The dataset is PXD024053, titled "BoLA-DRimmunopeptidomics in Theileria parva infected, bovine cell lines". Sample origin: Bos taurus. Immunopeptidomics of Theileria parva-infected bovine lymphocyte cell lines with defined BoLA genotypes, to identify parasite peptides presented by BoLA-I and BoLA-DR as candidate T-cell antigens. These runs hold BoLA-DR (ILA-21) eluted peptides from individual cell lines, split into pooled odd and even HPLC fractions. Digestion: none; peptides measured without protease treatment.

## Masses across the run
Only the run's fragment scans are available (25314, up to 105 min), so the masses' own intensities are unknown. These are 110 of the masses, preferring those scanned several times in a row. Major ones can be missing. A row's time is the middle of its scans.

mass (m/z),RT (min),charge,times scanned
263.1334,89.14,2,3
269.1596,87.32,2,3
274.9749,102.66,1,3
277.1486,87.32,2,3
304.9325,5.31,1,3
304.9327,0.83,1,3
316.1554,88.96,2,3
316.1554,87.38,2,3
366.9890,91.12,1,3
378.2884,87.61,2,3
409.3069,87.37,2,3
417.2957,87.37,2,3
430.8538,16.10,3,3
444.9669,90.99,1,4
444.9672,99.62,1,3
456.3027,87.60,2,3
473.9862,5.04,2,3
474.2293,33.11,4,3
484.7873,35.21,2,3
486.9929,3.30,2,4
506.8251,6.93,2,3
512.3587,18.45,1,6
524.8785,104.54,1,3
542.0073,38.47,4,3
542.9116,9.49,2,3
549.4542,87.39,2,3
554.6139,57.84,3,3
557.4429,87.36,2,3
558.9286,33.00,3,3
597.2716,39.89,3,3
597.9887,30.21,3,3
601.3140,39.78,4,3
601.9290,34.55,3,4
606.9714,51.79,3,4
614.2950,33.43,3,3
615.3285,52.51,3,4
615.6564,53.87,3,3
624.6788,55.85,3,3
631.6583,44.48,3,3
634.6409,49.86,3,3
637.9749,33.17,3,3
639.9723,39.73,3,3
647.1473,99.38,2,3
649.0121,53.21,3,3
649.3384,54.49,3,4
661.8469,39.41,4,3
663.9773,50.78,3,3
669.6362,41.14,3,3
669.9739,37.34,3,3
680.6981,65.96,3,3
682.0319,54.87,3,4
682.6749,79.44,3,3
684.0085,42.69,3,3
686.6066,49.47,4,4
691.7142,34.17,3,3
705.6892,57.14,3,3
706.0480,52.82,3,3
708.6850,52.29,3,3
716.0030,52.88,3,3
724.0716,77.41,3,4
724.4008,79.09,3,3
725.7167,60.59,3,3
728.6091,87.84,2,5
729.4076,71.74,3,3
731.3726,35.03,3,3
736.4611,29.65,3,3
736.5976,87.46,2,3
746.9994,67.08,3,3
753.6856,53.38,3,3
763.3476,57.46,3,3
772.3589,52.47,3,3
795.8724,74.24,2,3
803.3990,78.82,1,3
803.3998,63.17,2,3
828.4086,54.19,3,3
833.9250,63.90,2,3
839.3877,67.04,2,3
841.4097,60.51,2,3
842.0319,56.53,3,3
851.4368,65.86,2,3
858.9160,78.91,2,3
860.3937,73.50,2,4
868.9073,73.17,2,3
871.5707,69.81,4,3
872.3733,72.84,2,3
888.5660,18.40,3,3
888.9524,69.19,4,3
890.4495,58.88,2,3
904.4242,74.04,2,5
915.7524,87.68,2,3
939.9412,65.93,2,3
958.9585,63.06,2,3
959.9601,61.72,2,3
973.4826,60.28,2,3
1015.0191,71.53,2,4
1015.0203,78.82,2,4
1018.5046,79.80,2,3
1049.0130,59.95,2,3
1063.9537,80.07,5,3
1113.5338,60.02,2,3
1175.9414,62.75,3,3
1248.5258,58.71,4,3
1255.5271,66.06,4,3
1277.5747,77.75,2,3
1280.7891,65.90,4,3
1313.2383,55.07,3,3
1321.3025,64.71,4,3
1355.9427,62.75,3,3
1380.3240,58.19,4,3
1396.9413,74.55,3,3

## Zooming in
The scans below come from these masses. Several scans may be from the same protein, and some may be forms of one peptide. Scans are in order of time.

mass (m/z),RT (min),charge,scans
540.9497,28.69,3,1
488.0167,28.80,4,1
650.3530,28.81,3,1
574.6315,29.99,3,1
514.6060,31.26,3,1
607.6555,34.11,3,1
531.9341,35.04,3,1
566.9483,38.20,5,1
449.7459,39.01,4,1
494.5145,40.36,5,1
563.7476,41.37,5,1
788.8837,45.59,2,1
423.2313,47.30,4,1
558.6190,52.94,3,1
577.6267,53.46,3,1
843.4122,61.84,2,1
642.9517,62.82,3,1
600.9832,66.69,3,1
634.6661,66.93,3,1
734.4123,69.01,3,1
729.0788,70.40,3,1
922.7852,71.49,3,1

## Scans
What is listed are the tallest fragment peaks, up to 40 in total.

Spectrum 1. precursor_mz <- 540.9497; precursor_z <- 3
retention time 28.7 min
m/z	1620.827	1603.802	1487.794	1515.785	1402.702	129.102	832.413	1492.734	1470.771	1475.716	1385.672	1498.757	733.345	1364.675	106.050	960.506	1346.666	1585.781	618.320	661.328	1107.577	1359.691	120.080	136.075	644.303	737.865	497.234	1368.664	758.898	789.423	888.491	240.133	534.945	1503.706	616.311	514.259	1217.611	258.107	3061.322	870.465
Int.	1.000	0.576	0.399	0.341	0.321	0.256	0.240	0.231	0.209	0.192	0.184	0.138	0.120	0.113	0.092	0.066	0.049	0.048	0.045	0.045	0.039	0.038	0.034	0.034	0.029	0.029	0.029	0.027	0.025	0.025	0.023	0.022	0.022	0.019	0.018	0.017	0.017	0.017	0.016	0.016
What each peak is: y1 +S = 106.05; y6 = 618.32; y7 +D = 733.35; y8 +V = 832.41; y9 +K = 960.51; y10 +F = 1107.58; y12 +EQ = 1364.68; y13 +Q = 1492.73; b4 = 514.26; b5 +F = 661.33; b6 +K = 789.42; b7 +V = 888.49; b12 = 1402.70; b13 +L = 1515.79; y12-H2O = 1346.67; y13-NH3 = 1475.72; y13-H2O++ = 737.87; b2-NH3 = 240.13; b2-H2O++ = 120.08; b4-NH3 = 497.23; b5-NH3 = 644.30; b12-NH3 = 1385.67; b13-NH3 = 1498.76; a13 = 1487.79; p-H2O+++ = 534.95; p = 1620.83; QE internal = 258.11
Match: KQEQFKVDREGGLS
Confidence: confident
Other possibilities: none

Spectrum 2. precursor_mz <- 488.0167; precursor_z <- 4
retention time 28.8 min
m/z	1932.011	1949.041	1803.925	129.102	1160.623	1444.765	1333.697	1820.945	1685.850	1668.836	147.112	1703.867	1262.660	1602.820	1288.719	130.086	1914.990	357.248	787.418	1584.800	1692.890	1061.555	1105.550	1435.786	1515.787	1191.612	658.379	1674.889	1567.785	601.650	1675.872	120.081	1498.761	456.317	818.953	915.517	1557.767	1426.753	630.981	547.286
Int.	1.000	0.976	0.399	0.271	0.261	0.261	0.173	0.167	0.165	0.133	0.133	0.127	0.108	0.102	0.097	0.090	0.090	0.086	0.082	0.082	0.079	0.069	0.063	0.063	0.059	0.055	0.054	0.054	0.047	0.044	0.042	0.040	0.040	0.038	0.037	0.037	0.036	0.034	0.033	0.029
Compared with scan 1, this peptide measures about 328.21 Da heavier. Recurring here: scan 1's b13. Shifted by that mass: scan 1's y7 to 1061.56 (y10 here), y8 to 1160.62 (y11 here), y9 to 1288.72 (y12 here), y10 to 1435.79 (y13 here), y12 to 1692.89 (y15 here).
What each peak is: y1 +K = 147.11; y10 = 1061.56; y11 +V = 1160.62; y12 +K = 1288.72; y13 +F = 1435.79; y15 +EQ = 1692.89; y16 +Q = 1820.95; b13 = 1515.79; b14 +S = 1602.82; b15 +T = 1703.87; b16+++ +V = 601.65; y1-H2O = 129.10; y1-NH3 = 130.09; y15-H2O = 1674.89; y15-NH3 = 1675.87; y16-NH3 = 1803.93; b2-H2O++ = 120.08; b13-NH3 = 1498.76; b14-H2O = 1584.80; b15-H2O = 1685.85; p = 1949.04
Match: KQEQFKVDREGGLSTVK
Confidence: confident
Other possibilities: none
Looks chimeric with: KAAFEKESDVPLK [z=3] - y3 = 357.25; y4 = 456.32; b5 = 547.29; y6 = 658.38; y7 = 787.42; y8 = 915.52; b10 = 1105.55; y11 = 1262.66; y12 = 1333.70

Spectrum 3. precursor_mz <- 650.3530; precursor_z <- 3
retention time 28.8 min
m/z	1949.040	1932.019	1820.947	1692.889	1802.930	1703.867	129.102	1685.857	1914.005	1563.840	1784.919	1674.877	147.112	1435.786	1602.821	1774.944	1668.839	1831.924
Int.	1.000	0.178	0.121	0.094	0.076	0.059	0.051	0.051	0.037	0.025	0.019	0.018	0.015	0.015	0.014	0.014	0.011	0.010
Same neutral mass as scan 2, in a different charge state and at about the same time. The peaks in common include scan 2's b14, b15, y1, y13, y15 and y16.
What each peak is: y1 +K = 147.11; y13 = 1435.79; y14 +Q = 1563.84; y15 +E = 1692.89; y16 +Q = 1820.95; b14 = 1602.82; b15 +T = 1703.87; b16 +V = 1802.93; y1-H2O = 129.10; y15-H2O = 1674.88; b15-H2O = 1685.86; b16-H2O = 1784.92; a16 = 1774.94; p = 1949.04
Match: KQEQFKVDREGGLSTVK
Confidence: probable
Other possibilities: none

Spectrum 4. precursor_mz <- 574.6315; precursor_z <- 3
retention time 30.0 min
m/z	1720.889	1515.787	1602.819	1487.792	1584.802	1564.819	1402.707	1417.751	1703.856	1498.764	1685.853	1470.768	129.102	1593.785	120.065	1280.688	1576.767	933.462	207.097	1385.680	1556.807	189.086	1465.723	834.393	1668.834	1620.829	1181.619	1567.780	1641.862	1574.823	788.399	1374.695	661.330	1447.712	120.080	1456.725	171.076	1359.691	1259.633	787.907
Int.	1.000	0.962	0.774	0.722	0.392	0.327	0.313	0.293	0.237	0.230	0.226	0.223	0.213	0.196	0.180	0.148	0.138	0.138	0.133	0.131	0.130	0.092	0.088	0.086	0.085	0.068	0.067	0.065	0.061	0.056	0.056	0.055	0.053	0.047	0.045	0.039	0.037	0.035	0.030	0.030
Against scan 1, this peptide measures about 101.05 Da heavier. Shared peaks include scan 1's b5, b12 and b13. Shifted by that mass: that scan's y1 to 207.10 (y2 here), y7 to 834.39 (y8 here), y8 to 933.46 (y9 here), y12 to 1465.72 (y13 here), y13 to 1593.79 (y14 here).
What each peak is: y1 +T = 120.07; y2 +S = 207.10; y8 = 834.39; y9 +V = 933.46; y13 = 1465.72; y14 +Q = 1593.79; b5 = 661.33; b12 = 1402.71; b13 +L = 1515.79; b14 +S = 1602.82; y2-H2O = 189.09; y13-H2O = 1447.71; y14-NH3 = 1576.77; b2-H2O++ = 120.08; b12-NH3 = 1385.68; b13-NH3 = 1498.76; b14-H2O = 1584.80; a13 = 1487.79; a14 = 1574.82
Match: KQEQFKVDREGGLST
Confidence: confident
Other possibilities: none
Looks chimeric with: GVFHVEKNGRYSISK [z=3] - y10 = 1181.62; y11 = 1280.69; b12 = 1374.70; y12 = 1417.75; y13 = 1564.82

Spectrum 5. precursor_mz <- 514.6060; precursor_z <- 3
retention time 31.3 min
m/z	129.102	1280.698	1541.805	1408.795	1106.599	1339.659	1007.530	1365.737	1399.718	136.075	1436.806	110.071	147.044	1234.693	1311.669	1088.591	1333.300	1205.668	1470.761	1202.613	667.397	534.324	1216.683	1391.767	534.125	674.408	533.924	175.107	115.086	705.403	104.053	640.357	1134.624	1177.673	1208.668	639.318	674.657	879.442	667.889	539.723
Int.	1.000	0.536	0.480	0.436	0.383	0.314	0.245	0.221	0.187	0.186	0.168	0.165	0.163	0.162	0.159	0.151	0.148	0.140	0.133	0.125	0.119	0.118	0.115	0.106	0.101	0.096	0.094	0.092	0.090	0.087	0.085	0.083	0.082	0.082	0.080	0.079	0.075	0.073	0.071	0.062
What each peak is: y6 = 639.32; y12 = 1399.72; y13 +A = 1470.76; b11 = 1202.61; b12 +H = 1339.66; a2 = 115.09; a12 = 1311.67; p = 1541.81; H immonium = 110.07
Match: AADKFKEINNAHAI
Confidence: probable
Other possibilities: none

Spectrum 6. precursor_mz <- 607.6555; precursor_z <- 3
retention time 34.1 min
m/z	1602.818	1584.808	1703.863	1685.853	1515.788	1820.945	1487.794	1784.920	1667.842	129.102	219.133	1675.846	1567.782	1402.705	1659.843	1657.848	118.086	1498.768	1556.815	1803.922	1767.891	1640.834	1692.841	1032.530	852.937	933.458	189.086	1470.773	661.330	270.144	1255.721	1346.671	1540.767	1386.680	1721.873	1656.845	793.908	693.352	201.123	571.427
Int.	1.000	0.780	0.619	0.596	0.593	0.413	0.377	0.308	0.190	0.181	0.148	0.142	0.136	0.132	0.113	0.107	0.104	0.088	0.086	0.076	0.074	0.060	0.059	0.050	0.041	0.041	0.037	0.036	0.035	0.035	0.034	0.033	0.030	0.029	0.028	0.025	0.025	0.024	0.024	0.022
Compared with scan 4, the neutral mass is about 99.07 Da heavier. The peaks in common include scan 4's b5, b12, b13 and b14. Moved by the same mass: scan 4's y1 to 219.13 (y2 here), y8 to 933.46 (y9 here), y9 to 1032.53 (y10 here), y14 to 1692.84 (y15 here).
What each peak is: y1 +V = 118.09; y2 +T = 219.13; y9 = 933.46; y10 +V = 1032.53; y15 = 1692.84; b5 = 661.33; b12 = 1402.71; b13 +L = 1515.79; b14 +S = 1602.82; b15 +T = 1703.86; y2-H2O = 201.12; b13-NH3 = 1498.77; b14-H2O = 1584.81; b15-H2O = 1685.85; a13 = 1487.79; p = 1820.95; ST internal = 189.09
Match: KQEQFKVDREGGLSTV
Confidence: confident
Other possibilities: none

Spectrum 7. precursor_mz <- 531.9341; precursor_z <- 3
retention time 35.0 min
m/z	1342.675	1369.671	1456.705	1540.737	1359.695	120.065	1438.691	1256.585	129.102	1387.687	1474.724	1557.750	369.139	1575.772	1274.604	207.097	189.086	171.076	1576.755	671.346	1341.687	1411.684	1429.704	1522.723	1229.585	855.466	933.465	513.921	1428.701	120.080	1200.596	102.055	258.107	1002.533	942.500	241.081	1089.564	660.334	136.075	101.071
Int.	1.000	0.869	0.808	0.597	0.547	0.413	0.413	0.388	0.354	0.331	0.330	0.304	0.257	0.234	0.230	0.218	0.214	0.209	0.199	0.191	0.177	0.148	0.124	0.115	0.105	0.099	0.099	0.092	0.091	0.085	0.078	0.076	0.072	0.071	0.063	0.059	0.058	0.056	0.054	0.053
Compared with scan 4, this peptide measures about 128.09 Da lighter. Recurring here: that scan's y1, y2 and y9. Moved by the same mass: that scan's b12 to 1274.60 (b11 here), b13 to 1387.69 (b12 here), b14 to 1474.72 (b13 here).
What each peak is: y1 +T = 120.07; y2 +S = 207.10; y9 = 933.47; b2 +QE = 258.11; b11 = 1274.60; b12 +L = 1387.69; b13 +S = 1474.72; y1-H2O = 102.06; y2-H2O = 189.09; y12-NH3++ = 660.33; b2-NH3 = 241.08; b3-NH3 = 369.14; b11-H2O = 1256.59; b12-H2O = 1369.67; b13-H2O = 1456.71; a1 = 101.07; a12 = 1359.70; F immonium = 120.08
Match: QEQFKVDREGGLST
Confidence: probable
Other possibilities: none

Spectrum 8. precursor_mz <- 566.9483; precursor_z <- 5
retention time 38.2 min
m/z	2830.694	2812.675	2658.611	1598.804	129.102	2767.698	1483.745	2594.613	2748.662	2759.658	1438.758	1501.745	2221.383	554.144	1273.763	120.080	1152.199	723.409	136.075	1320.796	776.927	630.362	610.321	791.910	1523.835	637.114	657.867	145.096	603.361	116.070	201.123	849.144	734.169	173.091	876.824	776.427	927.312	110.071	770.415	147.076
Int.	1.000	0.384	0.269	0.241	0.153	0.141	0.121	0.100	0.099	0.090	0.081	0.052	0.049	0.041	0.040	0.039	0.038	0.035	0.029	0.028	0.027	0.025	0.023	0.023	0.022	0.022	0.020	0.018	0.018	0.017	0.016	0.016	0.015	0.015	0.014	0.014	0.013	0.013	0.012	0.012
What each peak is: y5 = 610.32; y6 +I = 723.41; y22 = 2658.61; y23 +T = 2759.66; b2 +AT = 173.09; b19 = 2221.38; y1-H2O = 129.10; y22-CH4SO = 2594.61; y22-H2O++ = 1320.80; a2 = 145.10; p-CH4SO^5 = 554.14; p = 2830.69
Match: ATLKDITRRLKSIKNIQKITKSM(ox)K
Confidence: possible
Other possibilities: none

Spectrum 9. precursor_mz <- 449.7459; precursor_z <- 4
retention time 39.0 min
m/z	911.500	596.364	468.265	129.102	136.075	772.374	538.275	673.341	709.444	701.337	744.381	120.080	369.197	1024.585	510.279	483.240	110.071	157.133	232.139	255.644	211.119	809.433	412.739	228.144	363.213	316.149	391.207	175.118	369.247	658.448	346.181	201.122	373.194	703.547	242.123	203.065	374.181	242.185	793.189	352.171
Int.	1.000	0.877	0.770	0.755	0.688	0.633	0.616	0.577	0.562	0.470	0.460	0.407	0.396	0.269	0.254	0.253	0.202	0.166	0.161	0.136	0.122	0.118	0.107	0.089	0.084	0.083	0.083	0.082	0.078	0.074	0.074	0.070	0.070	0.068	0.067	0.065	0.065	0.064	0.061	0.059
What each peak is: y1 +R = 175.12; y2 +G = 232.14; y3 +H = 369.20; y4 +V = 468.27; y5 +K = 596.36; y6 +I = 709.44; y7++ +D = 412.74; y8 +S = 911.50; y9 +I = 1024.59; b2 +AR = 228.14; b3 +Y = 391.21; b4 +F = 538.28; b5 +Y = 701.34; b6 +A = 772.37; y3-NH3 = 352.17; b2-NH3 = 211.12; b3-H2O = 373.19; b3-NH3 = 374.18; a3 = 363.21; a4 = 510.28; a5 = 673.34; a6 = 744.38; IS internal = 201.12; SD internal = 203.07; IK internal = 242.19; ISD internal = 316.15; H immonium = 110.07; F immonium = 120.08; Y immonium = 136.08
Match: ARYFYAISDIKVHGR
Confidence: confident
Other possibilities: none

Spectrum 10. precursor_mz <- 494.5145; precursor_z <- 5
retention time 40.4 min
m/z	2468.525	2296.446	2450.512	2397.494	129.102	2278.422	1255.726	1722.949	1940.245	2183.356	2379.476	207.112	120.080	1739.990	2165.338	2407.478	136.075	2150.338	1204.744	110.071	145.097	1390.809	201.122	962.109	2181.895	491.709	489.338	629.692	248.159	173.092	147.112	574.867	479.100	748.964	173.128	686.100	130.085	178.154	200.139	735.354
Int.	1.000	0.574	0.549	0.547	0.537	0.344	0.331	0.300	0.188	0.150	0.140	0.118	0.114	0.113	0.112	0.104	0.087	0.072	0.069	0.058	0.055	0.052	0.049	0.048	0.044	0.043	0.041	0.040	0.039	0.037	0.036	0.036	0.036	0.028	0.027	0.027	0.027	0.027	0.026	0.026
What each peak is: y1 +K = 147.11; y2 +T = 248.16; y4 +KI = 489.34; y16 = 1940.25; y18 +KD = 2183.36; y19 +L = 2296.45; y20 +T = 2397.49; b2 +AT = 173.09; b13++ = 748.96; y1-H2O = 129.10; y1-NH3 = 130.09; y16-NH3++ = 962.11; y18-H2O = 2165.34; y19-H2O = 2278.42; y20-H2O = 2379.48; a2 = 145.10; p = 2468.53
Match: ATLKDITRRLKSIKNIQKITK
Confidence: probable
Other possibilities: none

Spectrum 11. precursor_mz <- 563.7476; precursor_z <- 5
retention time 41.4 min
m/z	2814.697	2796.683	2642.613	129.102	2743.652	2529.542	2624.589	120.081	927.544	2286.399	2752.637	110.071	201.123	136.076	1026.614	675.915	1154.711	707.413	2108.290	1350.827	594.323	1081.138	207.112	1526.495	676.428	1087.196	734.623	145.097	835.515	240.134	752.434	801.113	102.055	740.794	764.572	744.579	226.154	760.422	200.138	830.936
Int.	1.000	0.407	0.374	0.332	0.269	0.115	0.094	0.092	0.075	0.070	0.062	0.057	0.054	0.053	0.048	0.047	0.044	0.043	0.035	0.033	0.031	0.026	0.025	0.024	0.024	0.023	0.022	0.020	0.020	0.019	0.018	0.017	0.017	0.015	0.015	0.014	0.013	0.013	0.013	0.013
Compared with scan 10, the neutral mass is about 346.17 Da heavier. Shifted by that mass: scan 10's y2 to 594.32 (y5 here), y4 to 835.52 (y7 here), y16 to 2286.40 (y19 here), y18 to 2529.54 (y21 here), y19 to 2642.61 (y22 here).
What each peak is: y5 = 594.32; y6 +I = 707.41; y7 +K = 835.52; y19 = 2286.40; y21 +KD = 2529.54; y22 +L = 2642.61; y23 +T = 2743.65; b18 = 2108.29; y1-H2O = 129.10; y22-H2O = 2624.59; a2 = 145.10; p = 2814.70
Match: ATLKDITRRLKSIKNIQKITKSMK
Confidence: probable
Other possibilities: none

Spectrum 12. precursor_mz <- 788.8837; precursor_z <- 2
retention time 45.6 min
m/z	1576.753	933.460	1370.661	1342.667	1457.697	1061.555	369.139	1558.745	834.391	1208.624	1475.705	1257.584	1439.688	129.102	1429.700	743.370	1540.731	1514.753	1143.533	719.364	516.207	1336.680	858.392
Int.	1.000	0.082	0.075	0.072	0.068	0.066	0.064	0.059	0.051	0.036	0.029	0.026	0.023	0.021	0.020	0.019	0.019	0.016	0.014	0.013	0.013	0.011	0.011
Compared with scan 7, this peptide measures about 17.03 Da lighter. Shared peaks include scan 7's y9. Shifted by that mass: that scan's b11 to 1257.58, b12 to 1370.66, b13 to 1457.70.
What each peak is: y7 = 719.36; y8 +D = 834.39; y9 +V = 933.46; y10 +K = 1061.56; y11 +F = 1208.62; y12 +Q = 1336.68; b3 +(pyro)-QEQ = 369.14; b4 +F = 516.21; b6 +KV = 743.37; b7 +D = 858.39; b9 +RE = 1143.53; b11 +GG = 1257.58; b12 +L = 1370.66; b13 +S = 1457.70; b13-H2O = 1439.69; a12 = 1342.67; a13 = 1429.70; p = 1576.75
Match: (pyro)-QEQFKVDREGGLST
Confidence: confident
Other possibilities: none

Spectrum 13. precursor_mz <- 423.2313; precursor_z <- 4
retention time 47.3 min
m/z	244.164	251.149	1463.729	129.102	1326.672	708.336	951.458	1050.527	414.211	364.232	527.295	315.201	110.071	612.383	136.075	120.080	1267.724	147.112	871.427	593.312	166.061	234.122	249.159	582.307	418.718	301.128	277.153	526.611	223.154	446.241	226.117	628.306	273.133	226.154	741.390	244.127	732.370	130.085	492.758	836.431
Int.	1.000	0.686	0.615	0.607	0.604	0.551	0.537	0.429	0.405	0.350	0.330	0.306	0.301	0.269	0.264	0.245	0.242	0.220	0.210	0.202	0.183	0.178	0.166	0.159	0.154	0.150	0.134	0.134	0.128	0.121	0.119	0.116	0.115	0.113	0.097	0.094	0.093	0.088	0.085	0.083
What each peak is: y1 +K = 147.11; y2 +P = 244.16; y3 +A = 315.20; y4 +M = 446.24; y5 +F = 593.31; y6 +D = 708.34; y7 +K = 836.43; y7++ = 418.72; y8 +D = 951.46; y9 +V = 1050.53; y10++ +L = 582.31; y11 +Y = 1326.67; y12 +H = 1463.73; y12++ = 732.37; b3 +ILH = 364.23; b4 +Y = 527.30; y1-H2O = 129.10; y1-NH3 = 130.09; y2-H2O = 226.15; LH-CO internal = 223.15; DK internal = 244.13; YL-CO internal = 249.16; LH internal = 251.15; HY-CO internal = 273.13; YL internal = 277.15; HY internal = 301.13; LHY internal = 414.21; H immonium = 110.07; F immonium = 120.08; Y immonium = 136.08
Match: ILHYLVDKDFMAPK
Confidence: confident
Other possibilities: none

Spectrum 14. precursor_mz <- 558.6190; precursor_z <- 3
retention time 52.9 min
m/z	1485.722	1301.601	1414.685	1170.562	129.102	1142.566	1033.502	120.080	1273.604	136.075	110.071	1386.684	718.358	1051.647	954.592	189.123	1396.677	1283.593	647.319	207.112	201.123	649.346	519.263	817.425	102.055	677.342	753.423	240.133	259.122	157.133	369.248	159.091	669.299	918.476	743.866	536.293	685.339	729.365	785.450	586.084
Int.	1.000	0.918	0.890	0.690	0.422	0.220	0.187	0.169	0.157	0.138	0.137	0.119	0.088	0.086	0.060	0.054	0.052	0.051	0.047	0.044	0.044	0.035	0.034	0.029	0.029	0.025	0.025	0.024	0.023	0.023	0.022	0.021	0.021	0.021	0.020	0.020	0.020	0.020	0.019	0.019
What each peak is: y2 +IG = 189.12; b4 = 519.26; b5 +Q = 647.32; b6 +A = 718.36; b7 +V = 817.43; b8 +T = 918.48; b9 +D = 1033.50; b10 +H = 1170.56; b11 +M = 1301.60; b12 +L = 1414.69; b13 +A = 1485.72; b11-H2O = 1283.59; b12-H2O = 1396.68; a10 = 1142.57; a11 = 1273.60; a12 = 1386.68; VT internal = 201.12; H immonium = 110.07; F immonium = 120.08
Match: RQSFQAVTDHMLAIG
Confidence: confident
Other possibilities: none

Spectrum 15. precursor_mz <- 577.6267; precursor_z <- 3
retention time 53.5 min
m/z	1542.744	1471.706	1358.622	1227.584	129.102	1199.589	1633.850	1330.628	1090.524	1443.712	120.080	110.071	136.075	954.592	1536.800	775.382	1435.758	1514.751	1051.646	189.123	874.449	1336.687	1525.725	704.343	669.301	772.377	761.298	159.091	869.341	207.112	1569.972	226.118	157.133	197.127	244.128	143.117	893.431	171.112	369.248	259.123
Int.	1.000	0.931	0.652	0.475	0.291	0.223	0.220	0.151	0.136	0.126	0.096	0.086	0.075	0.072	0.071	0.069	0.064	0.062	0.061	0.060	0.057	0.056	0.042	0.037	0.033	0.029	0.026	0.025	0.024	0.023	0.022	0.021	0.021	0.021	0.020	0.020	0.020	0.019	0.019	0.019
Relative to scan 14, this peptide measures about 57.02 Da heavier. The peaks in common include that scan's y2. Shifted by that mass: that scan's b5 to 704.34 (b6 here), b6 to 775.38 (b7 here), b7 to 874.45 (b8 here), b9 to 1090.52 (b10 here), b10 to 1227.58 (b11 here).
What each peak is: y2 +IG = 189.12; b6 = 704.34; b7 +A = 775.38; b8 +V = 874.45; b10 +TD = 1090.52; b11 +H = 1227.58; b12 +M = 1358.62; b13 +L = 1471.71; b14 +A = 1542.74; y2-H2O = 171.11; b14-NH3 = 1525.73; a11 = 1199.59; a12 = 1330.63; a13 = 1443.71; a14 = 1514.75; H immonium = 110.07; F immonium = 120.08
Match: GRQSFQAVTDHMLAIG
Confidence: confident
Other possibilities: none

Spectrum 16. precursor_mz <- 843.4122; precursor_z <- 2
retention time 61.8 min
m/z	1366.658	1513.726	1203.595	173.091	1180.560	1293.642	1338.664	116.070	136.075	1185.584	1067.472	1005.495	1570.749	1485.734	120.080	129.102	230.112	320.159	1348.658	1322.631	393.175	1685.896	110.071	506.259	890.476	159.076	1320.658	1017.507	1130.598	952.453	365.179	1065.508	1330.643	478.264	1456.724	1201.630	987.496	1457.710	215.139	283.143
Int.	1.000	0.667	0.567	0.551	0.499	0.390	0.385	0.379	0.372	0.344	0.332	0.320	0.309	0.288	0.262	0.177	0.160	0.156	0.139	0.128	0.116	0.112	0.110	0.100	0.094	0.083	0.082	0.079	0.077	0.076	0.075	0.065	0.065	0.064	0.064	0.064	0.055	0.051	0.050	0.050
What each peak is: y1 +P = 116.07; y2 +G = 173.09; y3 +F = 320.16; y8 = 952.45; y9 +D = 1067.47; y10 +I = 1180.56; y11 +L = 1293.64; b2 +TG = 159.08; b3 +A = 230.11; b4 +Y = 393.18; b5 +L = 506.26; b8 +IDR = 890.48; b9 +D = 1005.50; b11 +PT = 1203.60; b12 +Y = 1366.66; b13 +F = 1513.73; b14 +G = 1570.75; b11-H2O = 1185.58; b12-H2O = 1348.66; a4 = 365.18; a5 = 478.26; a12 = 1338.66; a13 = 1485.73; F immonium = 120.08; Y immonium = 136.08
Match: TGAYLIDRDPTYFGP
Confidence: confident
Other possibilities: none

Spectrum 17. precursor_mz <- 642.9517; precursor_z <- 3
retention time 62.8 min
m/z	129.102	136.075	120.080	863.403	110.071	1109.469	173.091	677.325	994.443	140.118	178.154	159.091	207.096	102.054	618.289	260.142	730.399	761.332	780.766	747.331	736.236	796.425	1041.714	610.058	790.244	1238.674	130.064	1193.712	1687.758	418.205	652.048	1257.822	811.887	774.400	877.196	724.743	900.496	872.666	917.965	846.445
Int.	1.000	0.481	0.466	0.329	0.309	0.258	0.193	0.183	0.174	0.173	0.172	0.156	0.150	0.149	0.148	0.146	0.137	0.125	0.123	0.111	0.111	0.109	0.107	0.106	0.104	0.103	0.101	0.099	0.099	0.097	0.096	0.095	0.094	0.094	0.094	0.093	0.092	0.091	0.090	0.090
What each peak is: y2 +PG = 173.09; y6 = 618.29; y7 +E = 747.33; b5 = 677.33; b6 +W = 863.40; b7 +M = 994.44; b8 +D = 1109.47; E immonium = 102.05; Y immonium = 136.08; W immonium = 159.09
Match: DIREYWMDAEGEMKPG
Confidence: probable
Other possibilities: none

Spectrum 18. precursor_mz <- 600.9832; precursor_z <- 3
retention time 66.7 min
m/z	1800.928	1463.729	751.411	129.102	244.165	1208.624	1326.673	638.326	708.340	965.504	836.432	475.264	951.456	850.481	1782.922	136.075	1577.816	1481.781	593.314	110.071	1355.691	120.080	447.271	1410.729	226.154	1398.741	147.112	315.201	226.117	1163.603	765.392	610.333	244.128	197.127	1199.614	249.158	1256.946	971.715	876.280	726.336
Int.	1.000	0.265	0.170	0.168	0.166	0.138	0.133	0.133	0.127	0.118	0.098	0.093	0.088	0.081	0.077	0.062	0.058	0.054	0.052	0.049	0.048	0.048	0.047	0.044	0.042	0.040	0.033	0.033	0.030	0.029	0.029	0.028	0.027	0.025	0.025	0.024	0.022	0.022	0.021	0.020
Compared with scan 13, this peptide measures about 111.03 Da heavier. The peaks in common include scan 13's y2, y3, y5, y6, y7, y8, y11 and y12. Moved by the same mass: that scan's b3 to 475.26 (b4 here), b4 to 638.33 (b5 here).
What each peak is: y1 +K = 147.11; y2 +P = 244.17; y3 +A = 315.20; y5 +FM = 593.31; y6 +D = 708.34; y7 +K = 836.43; y8 +D = 951.46; y10 +LV = 1163.60; y11 +Y = 1326.67; y12 +H = 1463.73; b4 = 475.26; b5 +Y = 638.33; b6 +L = 751.41; b7 +V = 850.48; b8 +D = 965.50; b10 +KD = 1208.62; b11 +F = 1355.69; y1-H2O = 129.10; y2-H2O = 226.15; a2 = 197.13; a4 = 447.27; a5 = 610.33; p = 1800.93; DK internal = 244.13; H immonium = 110.07; F immonium = 120.08; Y immonium = 136.08
Match: (pyro)-QILHYLVDKDFMAPK
Confidence: confident
Other possibilities: none

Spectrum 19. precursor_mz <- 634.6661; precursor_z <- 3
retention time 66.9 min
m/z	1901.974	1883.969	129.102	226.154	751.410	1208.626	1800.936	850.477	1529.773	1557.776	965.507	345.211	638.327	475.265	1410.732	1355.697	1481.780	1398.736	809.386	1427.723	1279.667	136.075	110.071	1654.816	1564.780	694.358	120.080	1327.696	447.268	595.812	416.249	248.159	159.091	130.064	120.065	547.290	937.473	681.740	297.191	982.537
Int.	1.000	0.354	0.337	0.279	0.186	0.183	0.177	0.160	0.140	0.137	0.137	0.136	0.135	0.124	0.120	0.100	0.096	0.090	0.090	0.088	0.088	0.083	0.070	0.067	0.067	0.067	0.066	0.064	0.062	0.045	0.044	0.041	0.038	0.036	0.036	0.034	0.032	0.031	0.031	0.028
Relative to scan 18, this peptide measures about 101.05 Da heavier. Recurring here: that scan's b4, b5, b6, b7, b8, b10 and b11. Shifted by that mass: scan 18's y1 to 248.16 (y2 here), y2 to 345.21 (y3 here), y3 to 416.25 (y4 here), y5 to 694.36 (y6 here), y6 to 809.39 (y7 here).
What each peak is: y1 +T = 120.07; y2 +K = 248.16; y3 +P = 345.21; y4 +A = 416.25; y5 +M = 547.29; y6 +F = 694.36; y7 +D = 809.39; y8 +K = 937.47; y12 = 1427.72; y13 +H = 1564.78; b4 = 475.27; b5 +Y = 638.33; b6 +L = 751.41; b7 +V = 850.48; b8 +D = 965.51; b10 +KD = 1208.63; b11 +F = 1355.70; b13 +MA = 1557.78; b14 +P = 1654.82; b10-H2O++ = 595.81; a4 = 447.27; a11 = 1327.70; a13 = 1529.77; p = 1901.97; PK internal = 226.15; APK internal = 297.19; H immonium = 110.07; F immonium = 120.08; Y immonium = 136.08
Match: (pyro)-QILHYLVDKDFMAPKT
Confidence: confident
Other possibilities: none

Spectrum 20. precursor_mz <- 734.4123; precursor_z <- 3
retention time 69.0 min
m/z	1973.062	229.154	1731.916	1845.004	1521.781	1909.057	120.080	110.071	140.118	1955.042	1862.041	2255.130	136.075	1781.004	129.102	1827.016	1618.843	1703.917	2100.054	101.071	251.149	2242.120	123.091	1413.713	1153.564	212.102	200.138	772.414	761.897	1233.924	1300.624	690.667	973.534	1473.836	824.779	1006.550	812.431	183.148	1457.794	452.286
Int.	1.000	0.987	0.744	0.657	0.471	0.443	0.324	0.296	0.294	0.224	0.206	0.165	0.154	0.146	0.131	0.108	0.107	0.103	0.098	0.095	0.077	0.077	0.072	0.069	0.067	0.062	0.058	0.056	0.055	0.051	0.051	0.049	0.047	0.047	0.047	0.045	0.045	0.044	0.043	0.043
What each peak is: y2 +PL = 229.15; b12 = 1521.78; b13 +P = 1618.84; b14 +L = 1731.92; b15 +L = 1845.00; b16 +Q = 1973.06; y4-H2O = 452.29; b12-CH4SO = 1457.79; b15-CH4SO = 1781.00; b16-CH4SO = 1909.06; b16-H2O = 1955.04; a14 = 1703.92; Q immonium = 101.07; F immonium = 120.08
Match: M(ox)PQKEFFLQRSLPLLQPL
Confidence: probable
Other possibilities: none

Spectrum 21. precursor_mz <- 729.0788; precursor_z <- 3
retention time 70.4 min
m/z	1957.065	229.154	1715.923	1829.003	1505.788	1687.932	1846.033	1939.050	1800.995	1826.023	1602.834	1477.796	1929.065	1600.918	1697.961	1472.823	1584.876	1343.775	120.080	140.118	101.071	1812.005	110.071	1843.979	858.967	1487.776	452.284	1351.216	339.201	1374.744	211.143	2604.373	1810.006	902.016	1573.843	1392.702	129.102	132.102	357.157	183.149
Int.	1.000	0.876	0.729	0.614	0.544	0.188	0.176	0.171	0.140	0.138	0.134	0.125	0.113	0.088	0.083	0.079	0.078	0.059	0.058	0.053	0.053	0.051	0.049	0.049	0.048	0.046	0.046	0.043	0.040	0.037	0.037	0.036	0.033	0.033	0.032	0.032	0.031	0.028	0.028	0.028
Compared with scan 20, this peptide measures about 16.00 Da lighter. The peaks in common include scan 20's y2. Shifted by that mass: that scan's b12 to 1505.79, b13 to 1602.83, b14 to 1715.92, b15 to 1829.00, b16 to 1957.07.
What each peak is: y1 +L = 132.10; y2 +P = 229.15; b3 +MPQ = 357.16; b11 = 1392.70; b12 +L = 1505.79; b13 +P = 1602.83; b14 +L = 1715.92; b15 +L = 1829.00; b16 +Q = 1957.07; y2-H2O = 211.14; y3-H2O = 339.20; y4-H2O = 452.28; b12-H2O = 1487.78; b16-H2O = 1939.05; a12 = 1477.80; a14 = 1687.93; a16 = 1929.07; Q immonium = 101.07; F immonium = 120.08
Match: MPQKEFFLQRSLPLLQPL
Confidence: probable
Other possibilities: none

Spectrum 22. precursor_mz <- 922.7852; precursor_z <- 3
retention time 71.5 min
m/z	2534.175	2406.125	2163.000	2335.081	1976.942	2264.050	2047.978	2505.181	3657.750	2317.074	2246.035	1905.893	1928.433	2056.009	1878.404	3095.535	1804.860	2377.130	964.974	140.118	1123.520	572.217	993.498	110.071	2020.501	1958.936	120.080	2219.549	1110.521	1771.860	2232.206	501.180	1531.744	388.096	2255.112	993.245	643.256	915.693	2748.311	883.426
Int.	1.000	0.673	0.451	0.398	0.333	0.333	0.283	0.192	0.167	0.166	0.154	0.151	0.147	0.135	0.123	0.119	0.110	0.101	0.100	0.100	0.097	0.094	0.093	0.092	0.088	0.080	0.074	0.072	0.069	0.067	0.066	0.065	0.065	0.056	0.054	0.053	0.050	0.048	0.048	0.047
What each peak is: none
Match: unassigned

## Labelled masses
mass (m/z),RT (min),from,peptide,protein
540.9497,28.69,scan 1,KQEQFKVDREGGLS,"Beta-1,4-galactosyltransferase (F6QK68)"
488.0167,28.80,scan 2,KQEQFKVDREGGLSTVK,"Beta-1,4-galactosyltransferase (F6QK68)"
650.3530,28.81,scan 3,KQEQFKVDREGGLSTVK,"Beta-1,4-galactosyltransferase (F6QK68)"
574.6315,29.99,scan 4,KQEQFKVDREGGLST,"Beta-1,4-galactosyltransferase (F6QK68)"
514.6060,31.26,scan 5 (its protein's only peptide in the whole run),AADKFKEINNAHAI,DNAJC5 (rests on one peptide)
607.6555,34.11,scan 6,KQEQFKVDREGGLSTV,"Beta-1,4-galactosyltransferase (F6QK68)"
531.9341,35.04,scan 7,QEQFKVDREGGLST,"Beta-1,4-galactosyltransferase (F6QK68)"
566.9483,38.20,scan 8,ATLKDITRRLKSIKNIQKITKSM(ox)K (uncertain),"ATP5F1C, if the peptide is right"
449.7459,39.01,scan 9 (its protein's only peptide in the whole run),ARYFYAISDIKVHGR,NTNG1 (rests on one peptide)
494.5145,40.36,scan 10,ATLKDITRRLKSIKNIQKITK,ATP5F1C
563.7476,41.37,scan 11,ATLKDITRRLKSIKNIQKITKSMK,ATP5F1C
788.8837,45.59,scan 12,(pyro)-QEQFKVDREGGLST,"Beta-1,4-galactosyltransferase (F6QK68)"
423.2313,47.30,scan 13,ILHYLVDKDFMAPK,DISP1
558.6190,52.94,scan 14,RQSFQAVTDHMLAIG,ERBB3
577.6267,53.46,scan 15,GRQSFQAVTDHMLAIG,ERBB3
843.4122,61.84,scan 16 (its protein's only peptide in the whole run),TGAYLIDRDPTYFGP,KCTD5 (rests on one peptide)
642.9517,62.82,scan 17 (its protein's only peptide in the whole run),DIREYWMDAEGEMKPG,SUB1 (rests on one peptide)
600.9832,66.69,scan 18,(pyro)-QILHYLVDKDFMAPK,DISP1
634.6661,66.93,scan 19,(pyro)-QILHYLVDKDFMAPKT,DISP1
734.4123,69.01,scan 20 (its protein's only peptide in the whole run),M(ox)PQKEFFLQRSLPLLQPL,PFAS (rests on one peptide)
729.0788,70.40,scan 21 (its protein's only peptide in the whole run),MPQKEFFLQRSLPLLQPL,PFAS (rests on one peptide)
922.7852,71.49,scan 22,no label,-

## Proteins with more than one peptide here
- Scans 1, 2, 3, 4, 6, 7 and 12: 5 peptides of Beta-1,4-galactosyltransferase (F6QK68). These scans cover residues 327-343 of its 379 residues.
- Scans 10 and 11: 2 peptides of ATP synthase F(1) complex subunit gamma, mitochondrial (ATP5F1C, P05631). These scans cover residues 26-49 of its 298 residues. Scan 8 may belong here too.
- Scans 13, 18 and 19: 3 peptides of Dispatched RND transporter family member 1 (DISP1, A0ABI0NMI7). These scans cover residues 476-491 of its 1582 residues.
- Scans 14 and 15: 2 peptides of Receptor protein-tyrosine kinase (ERBB3, A6QR62). These scans cover residues 748-763 of its 1336 residues.